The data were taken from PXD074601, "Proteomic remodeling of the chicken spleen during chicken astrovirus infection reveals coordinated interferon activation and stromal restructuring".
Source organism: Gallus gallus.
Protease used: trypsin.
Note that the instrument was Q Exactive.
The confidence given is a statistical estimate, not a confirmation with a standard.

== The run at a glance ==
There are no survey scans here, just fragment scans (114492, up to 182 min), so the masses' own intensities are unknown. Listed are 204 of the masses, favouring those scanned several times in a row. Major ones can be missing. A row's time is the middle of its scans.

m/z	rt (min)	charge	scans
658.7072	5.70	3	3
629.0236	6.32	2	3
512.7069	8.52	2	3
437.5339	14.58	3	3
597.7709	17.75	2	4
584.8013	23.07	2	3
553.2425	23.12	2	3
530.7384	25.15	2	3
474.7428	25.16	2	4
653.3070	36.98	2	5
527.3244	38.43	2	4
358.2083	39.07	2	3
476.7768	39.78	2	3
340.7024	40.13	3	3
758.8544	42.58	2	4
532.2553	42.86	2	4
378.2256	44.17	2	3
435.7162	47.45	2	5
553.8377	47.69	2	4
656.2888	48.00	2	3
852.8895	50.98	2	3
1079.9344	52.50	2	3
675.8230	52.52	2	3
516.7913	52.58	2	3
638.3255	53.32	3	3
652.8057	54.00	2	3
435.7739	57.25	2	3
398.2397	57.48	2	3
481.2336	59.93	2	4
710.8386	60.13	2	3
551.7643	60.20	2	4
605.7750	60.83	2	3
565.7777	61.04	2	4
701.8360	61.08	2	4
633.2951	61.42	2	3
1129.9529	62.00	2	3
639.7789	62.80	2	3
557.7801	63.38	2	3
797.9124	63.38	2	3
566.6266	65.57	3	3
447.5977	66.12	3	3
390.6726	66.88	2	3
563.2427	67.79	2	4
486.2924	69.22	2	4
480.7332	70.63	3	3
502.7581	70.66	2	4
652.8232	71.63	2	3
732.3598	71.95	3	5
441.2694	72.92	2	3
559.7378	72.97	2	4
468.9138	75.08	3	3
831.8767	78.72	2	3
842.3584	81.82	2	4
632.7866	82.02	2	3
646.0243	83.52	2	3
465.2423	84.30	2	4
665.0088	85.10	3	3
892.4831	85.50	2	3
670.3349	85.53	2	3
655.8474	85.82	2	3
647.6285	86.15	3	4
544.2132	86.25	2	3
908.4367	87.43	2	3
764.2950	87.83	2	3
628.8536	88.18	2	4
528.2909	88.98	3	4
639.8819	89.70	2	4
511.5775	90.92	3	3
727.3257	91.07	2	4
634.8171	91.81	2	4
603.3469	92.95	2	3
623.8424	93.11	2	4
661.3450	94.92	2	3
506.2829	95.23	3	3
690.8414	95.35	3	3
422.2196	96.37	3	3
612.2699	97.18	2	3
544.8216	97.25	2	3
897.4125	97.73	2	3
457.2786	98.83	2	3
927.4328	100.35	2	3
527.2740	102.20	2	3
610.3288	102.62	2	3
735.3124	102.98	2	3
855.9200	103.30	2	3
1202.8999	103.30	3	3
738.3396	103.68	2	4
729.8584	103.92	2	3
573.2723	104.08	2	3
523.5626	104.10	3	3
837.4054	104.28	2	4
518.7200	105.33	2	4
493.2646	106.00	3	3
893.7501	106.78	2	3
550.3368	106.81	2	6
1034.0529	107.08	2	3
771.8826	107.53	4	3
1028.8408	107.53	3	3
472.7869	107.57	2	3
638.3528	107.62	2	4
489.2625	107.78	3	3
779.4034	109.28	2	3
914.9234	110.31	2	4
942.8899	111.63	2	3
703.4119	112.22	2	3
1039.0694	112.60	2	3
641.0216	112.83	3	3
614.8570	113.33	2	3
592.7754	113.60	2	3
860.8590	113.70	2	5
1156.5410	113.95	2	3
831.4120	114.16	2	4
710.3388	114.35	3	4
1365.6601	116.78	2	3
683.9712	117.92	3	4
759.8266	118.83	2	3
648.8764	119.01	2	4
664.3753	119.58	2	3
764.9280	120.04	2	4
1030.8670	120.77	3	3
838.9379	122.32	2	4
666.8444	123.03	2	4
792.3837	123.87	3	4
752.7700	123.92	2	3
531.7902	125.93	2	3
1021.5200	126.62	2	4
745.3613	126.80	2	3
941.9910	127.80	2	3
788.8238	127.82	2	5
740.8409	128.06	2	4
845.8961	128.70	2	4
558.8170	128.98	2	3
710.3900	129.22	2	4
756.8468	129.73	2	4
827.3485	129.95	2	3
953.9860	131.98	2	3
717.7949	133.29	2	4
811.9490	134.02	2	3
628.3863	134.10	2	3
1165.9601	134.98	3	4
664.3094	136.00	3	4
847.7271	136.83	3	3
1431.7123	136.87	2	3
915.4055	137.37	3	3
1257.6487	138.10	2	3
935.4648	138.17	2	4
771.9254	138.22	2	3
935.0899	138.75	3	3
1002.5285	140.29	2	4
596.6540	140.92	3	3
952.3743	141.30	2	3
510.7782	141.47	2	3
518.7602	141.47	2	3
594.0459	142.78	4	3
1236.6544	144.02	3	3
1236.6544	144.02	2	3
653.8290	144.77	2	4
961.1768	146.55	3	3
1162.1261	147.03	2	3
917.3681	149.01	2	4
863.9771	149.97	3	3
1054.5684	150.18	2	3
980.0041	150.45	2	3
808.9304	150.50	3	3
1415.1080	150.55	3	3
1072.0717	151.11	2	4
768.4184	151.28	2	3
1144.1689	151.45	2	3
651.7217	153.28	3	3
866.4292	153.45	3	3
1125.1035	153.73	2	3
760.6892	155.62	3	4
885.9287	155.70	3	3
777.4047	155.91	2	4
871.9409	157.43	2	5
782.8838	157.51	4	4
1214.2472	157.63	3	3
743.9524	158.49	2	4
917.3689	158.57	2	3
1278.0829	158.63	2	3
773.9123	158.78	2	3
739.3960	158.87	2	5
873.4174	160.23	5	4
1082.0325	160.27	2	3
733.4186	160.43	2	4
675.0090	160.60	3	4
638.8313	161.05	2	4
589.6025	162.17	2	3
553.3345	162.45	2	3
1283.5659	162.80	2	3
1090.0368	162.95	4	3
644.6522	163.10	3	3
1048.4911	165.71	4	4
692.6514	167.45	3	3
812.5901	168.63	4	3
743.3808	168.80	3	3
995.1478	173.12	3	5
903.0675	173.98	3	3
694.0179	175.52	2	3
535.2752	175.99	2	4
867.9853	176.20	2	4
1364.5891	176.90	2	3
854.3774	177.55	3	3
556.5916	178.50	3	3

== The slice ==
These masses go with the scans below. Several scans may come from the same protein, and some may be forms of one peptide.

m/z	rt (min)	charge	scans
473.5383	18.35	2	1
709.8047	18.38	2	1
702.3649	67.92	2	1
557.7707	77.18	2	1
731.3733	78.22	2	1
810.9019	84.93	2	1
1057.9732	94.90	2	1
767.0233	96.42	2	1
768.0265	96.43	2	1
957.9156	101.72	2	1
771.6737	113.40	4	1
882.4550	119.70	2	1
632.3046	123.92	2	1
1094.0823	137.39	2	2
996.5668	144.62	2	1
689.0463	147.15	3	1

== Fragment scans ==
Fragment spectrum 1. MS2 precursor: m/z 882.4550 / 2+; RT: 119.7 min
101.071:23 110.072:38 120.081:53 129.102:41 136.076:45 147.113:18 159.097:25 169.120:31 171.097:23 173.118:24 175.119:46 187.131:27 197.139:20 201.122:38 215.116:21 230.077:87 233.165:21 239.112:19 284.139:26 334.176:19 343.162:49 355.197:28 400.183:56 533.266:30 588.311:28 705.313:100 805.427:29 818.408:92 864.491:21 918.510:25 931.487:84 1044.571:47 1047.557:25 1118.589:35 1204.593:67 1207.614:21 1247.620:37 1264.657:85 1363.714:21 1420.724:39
Fragment annotation: 129.102 y1-H2O; 136.076 Imm-Y; 147.113 y1; 201.122 y2-NH3; 230.077 b2; 334.176 int GYL; 343.162 b3; 400.183 b4; 533.266 y5; 705.313 y7; 818.408 y8; 931.487 y9; 1044.571 y10; 1207.614 y11; 1247.620 y12-NH3; 1264.657 y12; 1363.714 y13; 1420.724 y14
Putative peptide: NDLGVGYLLIGDNSNAK at M+1 [very strong]
From: Aspartate beta-hydroxylase (ASPH, A0A8V0XMH1)

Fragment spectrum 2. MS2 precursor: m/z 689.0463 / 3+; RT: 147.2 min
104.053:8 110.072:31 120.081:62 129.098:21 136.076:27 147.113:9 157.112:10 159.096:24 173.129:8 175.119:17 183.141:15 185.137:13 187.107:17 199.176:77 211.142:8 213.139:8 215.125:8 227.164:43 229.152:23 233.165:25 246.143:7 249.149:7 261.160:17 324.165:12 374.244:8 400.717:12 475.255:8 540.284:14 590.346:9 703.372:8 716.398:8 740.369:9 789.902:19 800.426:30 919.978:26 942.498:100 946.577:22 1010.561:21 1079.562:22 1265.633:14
Fragment annotation: 110.072 Imm-H; 120.081 Imm-F; 175.119 y1; 374.244 b3; 475.255 int FIVD; 540.284 y9++; 716.398 y6; 740.369 y12++; 789.902 y13++; 919.978 y15++; 942.498 y8; 1079.562 y9; 1265.633 y10
Putative peptide: LIFIVDVWHPELTAQQR [very strong]
From: Aspartate beta-hydroxylase (ASPH, A0A8V0XMH1)

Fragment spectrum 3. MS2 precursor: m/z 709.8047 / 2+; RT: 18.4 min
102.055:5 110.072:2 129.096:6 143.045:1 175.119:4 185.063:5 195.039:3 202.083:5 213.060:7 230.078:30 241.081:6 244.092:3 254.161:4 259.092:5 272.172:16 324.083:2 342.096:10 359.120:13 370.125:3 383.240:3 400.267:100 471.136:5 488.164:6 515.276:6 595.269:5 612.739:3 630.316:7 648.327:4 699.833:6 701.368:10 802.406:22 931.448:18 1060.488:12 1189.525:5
Fragment annotation: 102.055 Imm-E; 202.083 a2; 230.078 b2; 241.081 int EE-H2O; 244.092 int NE; 254.161 int PR; 259.092 int EE; 342.096 b3-NH3; 359.120 b3; 383.240 y3-NH3; 400.267 y3; 471.136 b4-NH3; 488.164 b4; 595.269 y10++; 630.316 y5; 802.406 y7; 931.448 y8; 1060.488 y9; 1189.525 y10
Putative peptide: DNEEETADDPRK [very strong]
From: Cell division cycle 5 like (CDC5L, A0A8V0XY25)

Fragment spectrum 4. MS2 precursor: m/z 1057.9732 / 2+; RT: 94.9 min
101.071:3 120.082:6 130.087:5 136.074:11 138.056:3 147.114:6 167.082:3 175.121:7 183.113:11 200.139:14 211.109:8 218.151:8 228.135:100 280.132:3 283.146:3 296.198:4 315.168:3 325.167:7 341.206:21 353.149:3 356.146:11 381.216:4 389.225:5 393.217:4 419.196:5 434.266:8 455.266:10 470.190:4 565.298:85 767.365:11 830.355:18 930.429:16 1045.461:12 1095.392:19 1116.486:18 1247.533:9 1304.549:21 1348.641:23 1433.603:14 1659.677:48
Fragment annotation: 130.087 y1-NH3; 136.074 Imm-Y; 147.114 y1; 200.139 a2; 211.109 b2-NH3; 218.151 y2; 228.135 b2; 356.146 int PEE; 381.216 y3; 419.196 int PSYA; 455.266 b4; 470.190 int NPEE; 565.298 y5; 767.365 y7; 830.355 y15++; 930.429 y8; 1045.461 y9; 1116.486 y10; 1247.533 y11; 1304.549 y12; 1433.603 y13; 1659.677 y15
Putative peptide: LNINPEEGMADYSDPSYAK at M+1 [very strong]
From: Cell division cycle 5 like (CDC5L, A0A8V0XY25)

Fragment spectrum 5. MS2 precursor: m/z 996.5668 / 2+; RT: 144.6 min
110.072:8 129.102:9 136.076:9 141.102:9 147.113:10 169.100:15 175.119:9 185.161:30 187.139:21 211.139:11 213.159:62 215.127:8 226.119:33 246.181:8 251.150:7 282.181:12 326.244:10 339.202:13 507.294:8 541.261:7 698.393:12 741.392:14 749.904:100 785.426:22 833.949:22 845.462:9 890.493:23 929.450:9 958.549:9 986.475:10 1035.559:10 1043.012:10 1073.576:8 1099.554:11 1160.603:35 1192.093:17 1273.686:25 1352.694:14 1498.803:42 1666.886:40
Fragment annotation: 129.102 y1-H2O; 147.113 y1; 213.159 b2; 226.119 int PQ; 246.181 y2; 282.181 int LPA; 326.244 b3; 339.202 int PQI; 507.294 int PAPQI; 541.261 int PQISD; 741.392 y13-NH3++; 749.904 y13++; 785.426 y14++; 833.949 y15++; 845.462 y7; 890.493 y16++; 958.549 y8; 1073.576 y9; 1160.603 y10; 1273.686 y11; 1498.803 y13; 1666.886 y15
Putative peptide: LVLPAPQISDIELEEVVK [very strong]
From: Cell division cycle 5 like (CDC5L, A0A8V0XY25)

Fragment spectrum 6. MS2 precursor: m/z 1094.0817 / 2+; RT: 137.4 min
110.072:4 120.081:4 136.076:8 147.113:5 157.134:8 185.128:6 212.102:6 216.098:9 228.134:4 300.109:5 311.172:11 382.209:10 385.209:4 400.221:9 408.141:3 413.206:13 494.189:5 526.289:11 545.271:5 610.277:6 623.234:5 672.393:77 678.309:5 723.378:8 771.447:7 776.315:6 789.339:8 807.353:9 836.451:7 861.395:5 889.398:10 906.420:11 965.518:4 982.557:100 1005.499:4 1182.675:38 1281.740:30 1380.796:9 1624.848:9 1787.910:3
Fragment annotation: 136.076 Imm-Y; 147.113 y1; 157.134 a2; 185.128 b2; 212.102 int PN; 216.098 int NT; 228.134 int IN; 311.172 int PNV; 382.209 b4-H2O; 400.221 b4; 408.141 int YDE; 413.206 int PSDL; 494.189 int NTYD; 526.289 int PSDLI; 545.271 b5-H2O; 672.393 y6; 678.309 b6; 789.339 b7-H2O; 807.353 b7; 889.398 b8-NH3; 906.420 b8; 965.518 y9-NH3; 982.557 y9; 1005.499 b9; 1182.675 y11; 1281.740 y12; 1380.796 y13
Putative peptide: AINTYDEVVSLPNVPSDLIK [very strong]
From: Aspartate beta-hydroxylase (ASPH, A0A8V0XMH1)

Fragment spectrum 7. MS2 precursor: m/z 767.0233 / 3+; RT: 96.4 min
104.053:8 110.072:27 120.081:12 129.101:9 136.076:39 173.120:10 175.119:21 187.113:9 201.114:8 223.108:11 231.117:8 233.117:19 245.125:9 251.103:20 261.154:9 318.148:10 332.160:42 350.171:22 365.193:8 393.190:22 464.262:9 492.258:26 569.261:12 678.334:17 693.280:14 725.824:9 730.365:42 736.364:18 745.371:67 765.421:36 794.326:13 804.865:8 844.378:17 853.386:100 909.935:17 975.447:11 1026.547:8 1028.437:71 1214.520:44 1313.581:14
Fragment annotation: 104.053 Imm-M; 110.072 Imm-H; 136.076 Imm-Y; 175.119 y1; 223.108 a2; 231.117 int VM; 251.103 b2; 318.148 int SVM; 332.160 b3-H2O; 350.171 b3; 393.190 int PGTH; 492.258 int PGTHV; 678.334 int PGTHVW; 693.280 y6; 725.824 y12++; 730.365 b7-H2O; 794.326 y7; 804.865 y14++; 844.378 y15-H2O++; 853.386 y15++; 909.935 y16++; 975.447 y17++; 1028.437 y9; 1214.520 y10; 1313.581 y11
Putative peptide: YSVMLPGTHVWPHTGPTNC(+45.99)R [very strong]
From: Aspartate beta-hydroxylase (ASPH, A0A8V0XMH1)

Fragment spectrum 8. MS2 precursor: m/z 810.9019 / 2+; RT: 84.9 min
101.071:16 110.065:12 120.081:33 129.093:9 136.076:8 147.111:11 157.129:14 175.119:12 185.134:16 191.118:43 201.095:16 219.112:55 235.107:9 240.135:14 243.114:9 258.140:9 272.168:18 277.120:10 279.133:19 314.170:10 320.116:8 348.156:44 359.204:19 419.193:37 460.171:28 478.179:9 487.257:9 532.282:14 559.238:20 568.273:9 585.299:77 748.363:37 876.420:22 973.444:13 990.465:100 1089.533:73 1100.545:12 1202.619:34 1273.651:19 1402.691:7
Fragment annotation: 101.071 Imm-Q; 120.081 Imm-F; 136.076 Imm-Y; 175.119 y1; 191.118 a2; 219.112 b2; 277.120 int FE; 314.170 int EAL; 348.156 b3; 359.204 y3; 419.193 b4; 532.282 b5; 568.273 y5-NH3; 585.299 y5; 748.363 y6; 876.420 y7; 973.444 y8-NH3; 990.465 y8; 1089.533 y9; 1202.619 y10; 1273.651 y11; 1402.691 y12
Putative peptide: AFEALVNQYPESPR [very strong]
From: Aspartate beta-hydroxylase (ASPH, A0A8V0XMH1)

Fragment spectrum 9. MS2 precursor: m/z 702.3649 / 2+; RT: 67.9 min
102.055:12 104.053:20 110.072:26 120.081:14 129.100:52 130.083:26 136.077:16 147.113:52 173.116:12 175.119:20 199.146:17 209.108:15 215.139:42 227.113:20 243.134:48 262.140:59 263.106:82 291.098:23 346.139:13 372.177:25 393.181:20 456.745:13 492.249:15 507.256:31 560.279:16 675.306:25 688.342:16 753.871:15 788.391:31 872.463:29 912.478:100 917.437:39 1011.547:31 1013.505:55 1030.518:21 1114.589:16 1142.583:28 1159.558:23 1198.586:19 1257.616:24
Fragment annotation: 102.055 Imm-E; 104.053 Imm-M; 147.113 y1; 262.140 y2; 393.181 y3; 456.745 b8++; 492.249 y4; 912.478 b8; 1011.547 b9; 1114.589 a10; 1142.583 b10; 1257.616 b11
Putative peptide: LIRDEGLDVMDK [strong]
From: Aspartate beta-hydroxylase (ASPH, A0A8V0XMH1)
Further peaks fit a co-eluting peptide: LEELELDEQQR, 2+, precursor 701.35. Ions: 175.119 y1; 243.134 b2; 372.177 b3; 560.279 y4; 675.306 y5; 788.391 y6; 917.437 y7; 1030.518 y8; 1159.558 y9

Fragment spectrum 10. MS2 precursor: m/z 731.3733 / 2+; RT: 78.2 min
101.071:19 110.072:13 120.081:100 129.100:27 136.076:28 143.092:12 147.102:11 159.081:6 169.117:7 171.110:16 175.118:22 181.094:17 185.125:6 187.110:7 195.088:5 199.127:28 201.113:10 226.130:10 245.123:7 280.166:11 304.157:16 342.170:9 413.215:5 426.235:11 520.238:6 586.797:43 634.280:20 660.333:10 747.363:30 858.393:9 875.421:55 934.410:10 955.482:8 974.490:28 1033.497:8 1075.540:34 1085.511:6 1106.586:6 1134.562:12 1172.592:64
Fragment annotation: 101.071 Imm-Q; 120.081 Imm-F; 175.118 y1; 304.157 y2; 426.235 int PTVQ; 520.238 y4; 586.797 y10++; 634.280 y5; 660.333 y11++; 747.363 y6; 858.393 y7-NH3; 875.421 y7; 974.490 y8; 1075.540 y9; 1172.592 y10
Putative peptide: AAFPTVQINSEER [very strong]
From: Golgi-resident adenosine 3',5'-bisphosphate 3'-phosphatase (IMPAD1, A0A8V0XGI1)

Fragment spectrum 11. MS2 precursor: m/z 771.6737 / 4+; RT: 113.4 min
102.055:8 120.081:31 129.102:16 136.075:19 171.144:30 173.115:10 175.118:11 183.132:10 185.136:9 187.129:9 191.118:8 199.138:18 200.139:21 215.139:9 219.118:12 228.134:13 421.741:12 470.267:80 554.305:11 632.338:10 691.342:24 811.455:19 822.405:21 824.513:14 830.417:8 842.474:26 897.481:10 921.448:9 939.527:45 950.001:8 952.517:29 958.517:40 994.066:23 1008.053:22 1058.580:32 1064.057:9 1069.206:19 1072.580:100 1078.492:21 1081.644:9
Fragment annotation: 102.055 Imm-E; 175.118 y1; 200.139 a2; 215.139 int LT; 228.134 b2; 421.741 y7++; 470.267 y8++; 632.338 y5; 842.474 y7; 939.527 y8; 950.001 b17-NH3++; 952.517 y25+++; 958.517 b17++; 1008.053 b18++; 1064.057 b19-NH3++; 1072.580 b19++
Putative peptide: NLPRPSEVNETVLRPVNVEPPLTDLQR at M+1 [strong]
From: Cell division cycle 5 like (CDC5L, A0A8V0XY25)

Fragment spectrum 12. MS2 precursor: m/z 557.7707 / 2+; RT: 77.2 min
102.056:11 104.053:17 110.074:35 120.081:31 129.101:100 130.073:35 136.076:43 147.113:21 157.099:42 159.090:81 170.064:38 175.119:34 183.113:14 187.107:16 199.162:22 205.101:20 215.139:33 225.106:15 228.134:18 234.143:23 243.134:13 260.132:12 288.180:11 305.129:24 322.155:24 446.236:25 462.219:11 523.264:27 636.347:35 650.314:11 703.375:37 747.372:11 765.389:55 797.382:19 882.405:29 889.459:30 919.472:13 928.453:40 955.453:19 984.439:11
Fragment annotation: 102.056 Imm-E; 136.076 Imm-Y; 159.090 Imm-W; 175.119 y1; 322.155 a2; 523.264 y4; 636.347 y5; 747.372 y6-H2O; 765.389 y6; 928.453 y7
Putative peptide: WYELGYQR [very strong]
From: Aspartate beta-hydroxylase (ASPH, A0A8V0XMH1)

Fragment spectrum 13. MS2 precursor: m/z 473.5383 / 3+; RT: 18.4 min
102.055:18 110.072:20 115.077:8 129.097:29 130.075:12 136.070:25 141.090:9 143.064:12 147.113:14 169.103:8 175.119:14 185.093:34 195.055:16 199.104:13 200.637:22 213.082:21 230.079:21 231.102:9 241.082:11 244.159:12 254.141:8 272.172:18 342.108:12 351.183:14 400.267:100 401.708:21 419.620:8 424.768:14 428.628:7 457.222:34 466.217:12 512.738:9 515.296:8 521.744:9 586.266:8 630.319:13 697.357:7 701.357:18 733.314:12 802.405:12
The same neutral mass as scan 3, at another charge and at about the same time. The peaks in common include that scan's b2, y3, y5 and y7.
Fragment annotation: 102.055 Imm-E; 147.113 y1; 200.637 y3++; 230.079 b2; 351.183 y6++; 400.267 y3; 401.708 y7++; 457.222 y8-H2O++; 515.296 y4; 521.744 y9-H2O++; 586.266 y10-H2O++; 630.319 y5; 701.357 y6; 802.405 y7
Putative peptide: DNEEETADDPRK [very strong]
From: Cell division cycle 5 like (CDC5L, A0A8V0XY25)

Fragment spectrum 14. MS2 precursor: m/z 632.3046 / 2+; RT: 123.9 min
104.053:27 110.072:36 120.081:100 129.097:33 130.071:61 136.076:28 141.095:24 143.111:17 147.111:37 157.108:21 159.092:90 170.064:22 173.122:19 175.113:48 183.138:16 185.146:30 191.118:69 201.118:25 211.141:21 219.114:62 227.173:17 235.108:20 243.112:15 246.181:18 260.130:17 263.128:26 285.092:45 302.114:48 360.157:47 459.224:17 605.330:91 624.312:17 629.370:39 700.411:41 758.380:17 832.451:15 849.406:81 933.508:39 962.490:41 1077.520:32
Fragment annotation: 157.108 y1-H2O; 159.092 Imm-W; 302.114 b2; 629.370 y6; 700.411 y7; 849.406 y8; 962.490 y9; 1077.520 y10
Putative peptide: WDIC(+45.99)AGNAVLR [very strong]
From: Golgi-resident adenosine 3',5'-bisphosphate 3'-phosphatase (IMPAD1, A0A8V0XGI1)

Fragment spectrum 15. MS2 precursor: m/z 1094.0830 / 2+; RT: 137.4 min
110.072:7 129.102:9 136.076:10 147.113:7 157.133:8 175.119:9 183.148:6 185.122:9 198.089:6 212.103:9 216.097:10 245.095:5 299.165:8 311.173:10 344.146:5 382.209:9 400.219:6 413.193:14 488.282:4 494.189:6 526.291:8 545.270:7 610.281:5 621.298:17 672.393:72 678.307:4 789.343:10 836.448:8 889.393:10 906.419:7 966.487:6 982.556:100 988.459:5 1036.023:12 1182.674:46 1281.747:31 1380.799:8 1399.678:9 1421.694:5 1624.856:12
The same precursor as scan 6 and at about the same time. Recurring here: scan 6's b6, b8, y1, y6, y9, y11, y12 and y13.
Fragment annotation: 129.102 y1-H2O; 136.076 Imm-Y; 147.113 y1; 157.133 a2; 198.089 int NT-H2O; 212.103 int PN; 216.097 int NT; 311.173 int PNV; 344.146 int DEV; 382.209 b4-H2O; 400.219 b4; 494.189 int NTYD; 545.270 b5-H2O; 610.281 int PNVPSD; 672.393 y6; 678.307 b6; 789.343 b7-H2O; 889.393 b8-NH3; 906.419 b8; 982.556 y9; 988.459 b9-NH3; 1182.674 y11; 1281.747 y12; 1380.799 y13; 1399.678 b13-NH3
Putative peptide: AINTYDEVVSLPNVPSDLIK [strong]
From: Aspartate beta-hydroxylase (ASPH, A0A8V0XMH1)

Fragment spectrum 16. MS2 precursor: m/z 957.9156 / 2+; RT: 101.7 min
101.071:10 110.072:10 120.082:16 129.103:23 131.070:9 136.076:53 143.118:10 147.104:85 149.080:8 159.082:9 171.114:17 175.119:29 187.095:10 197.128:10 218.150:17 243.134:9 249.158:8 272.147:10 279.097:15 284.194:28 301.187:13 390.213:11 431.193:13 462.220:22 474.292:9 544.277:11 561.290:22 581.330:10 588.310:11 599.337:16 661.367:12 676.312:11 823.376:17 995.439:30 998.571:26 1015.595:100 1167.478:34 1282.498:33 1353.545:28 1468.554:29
Fragment annotation: 120.082 Imm-F; 129.103 y1-H2O; 136.076 Imm-Y; 143.118 a2; 171.114 b2; 218.150 y2; 279.097 int YD; 284.194 b3; 462.220 y4; 544.277 b5-H2O; 561.290 y5; 676.312 y6; 823.376 y7; 995.439 y9; 1167.478 y11; 1282.498 y12; 1353.545 y13; 1468.554 y14
Putative peptide: LGIYDADGDGDFDVEDAK [very strong]
From: Aspartate beta-hydroxylase (ASPH, A0A8V0XMH1)

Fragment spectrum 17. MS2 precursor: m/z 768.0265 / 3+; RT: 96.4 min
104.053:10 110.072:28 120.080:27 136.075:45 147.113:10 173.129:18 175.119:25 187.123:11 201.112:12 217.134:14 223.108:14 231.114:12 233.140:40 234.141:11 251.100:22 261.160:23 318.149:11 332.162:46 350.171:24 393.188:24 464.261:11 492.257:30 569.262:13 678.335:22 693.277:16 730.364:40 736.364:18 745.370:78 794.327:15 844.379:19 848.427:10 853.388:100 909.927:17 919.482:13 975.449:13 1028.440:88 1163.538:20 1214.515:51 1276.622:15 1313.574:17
Fragment annotation: 104.053 Imm-M; 110.072 Imm-H; 136.075 Imm-Y; 175.119 y1; 223.108 a2; 231.114 int VM; 251.100 b2; 318.149 int SVM; 332.162 b3-H2O; 350.171 b3; 393.188 int PGTH; 492.257 int PGTHV; 678.335 int PGTHVW; 693.277 y6; 730.364 b7-H2O; 794.327 y7; 844.379 y15-H2O++; 853.388 y15++; 909.927 y16++; 975.449 y17++; 1028.440 y9; 1214.515 y10; 1313.574 y11
Putative peptide: YSVMLPGTHVWPHTGPTNC(+45.99)R at M+3 [very strong]
From: Aspartate beta-hydroxylase (ASPH, A0A8V0XMH1)

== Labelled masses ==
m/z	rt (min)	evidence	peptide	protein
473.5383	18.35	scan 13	DNEEETADDPRK	CDC5L
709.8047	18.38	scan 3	DNEEETADDPRK	CDC5L
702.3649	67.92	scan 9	LIRDEGLDVMDK	ASPH
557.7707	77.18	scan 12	WYELGYQR	ASPH
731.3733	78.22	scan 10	AAFPTVQINSEER	IMPAD1
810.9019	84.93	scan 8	AFEALVNQYPESPR	ASPH
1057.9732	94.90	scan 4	LNINPEEGMADYSDPSYAK at M+1	CDC5L
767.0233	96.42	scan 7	YSVMLPGTHVWPHTGPTNC(+45.99)R	ASPH
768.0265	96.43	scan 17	YSVMLPGTHVWPHTGPTNC(+45.99)R at M+3	ASPH
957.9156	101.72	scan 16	LGIYDADGDGDFDVEDAK	ASPH
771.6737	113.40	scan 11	NLPRPSEVNETVLRPVNVEPPLTDLQR at M+1	CDC5L
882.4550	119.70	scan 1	NDLGVGYLLIGDNSNAK at M+1	ASPH
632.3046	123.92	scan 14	WDIC(+45.99)AGNAVLR	IMPAD1
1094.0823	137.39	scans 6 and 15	AINTYDEVVSLPNVPSDLIK	ASPH
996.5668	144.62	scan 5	LVLPAPQISDIELEEVVK	CDC5L
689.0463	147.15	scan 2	LIFIVDVWHPELTAQQR	ASPH

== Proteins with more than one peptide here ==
- Scans 1, 2, 6, 7, 8, 9, 12, 15, 16 and 17: 8 peptides of Aspartate beta-hydroxylase (ASPH, A0A8V0XMH1). These scans cover residues 73-90, 372-385, 410-429, 467-483, 555-562, 605-616, 676-695 and 745-761 of its 767 residues.
- Scans 3, 4, 5, 11 and 13: 4 peptides of Cell division cycle 5 like (CDC5L, A0A8V0XY25). These scans cover residues 718-729, 902-919, 1055-1073 and 1151-1177 of its 1410 residues.
- Scans 10 and 14: 2 peptides of Golgi-resident adenosine 3',5'-bisphosphate 3'-phosphatase (IMPAD1, A0A8V0XGI1). These scans cover residues 121-133 and 293-303 of its 353 residues.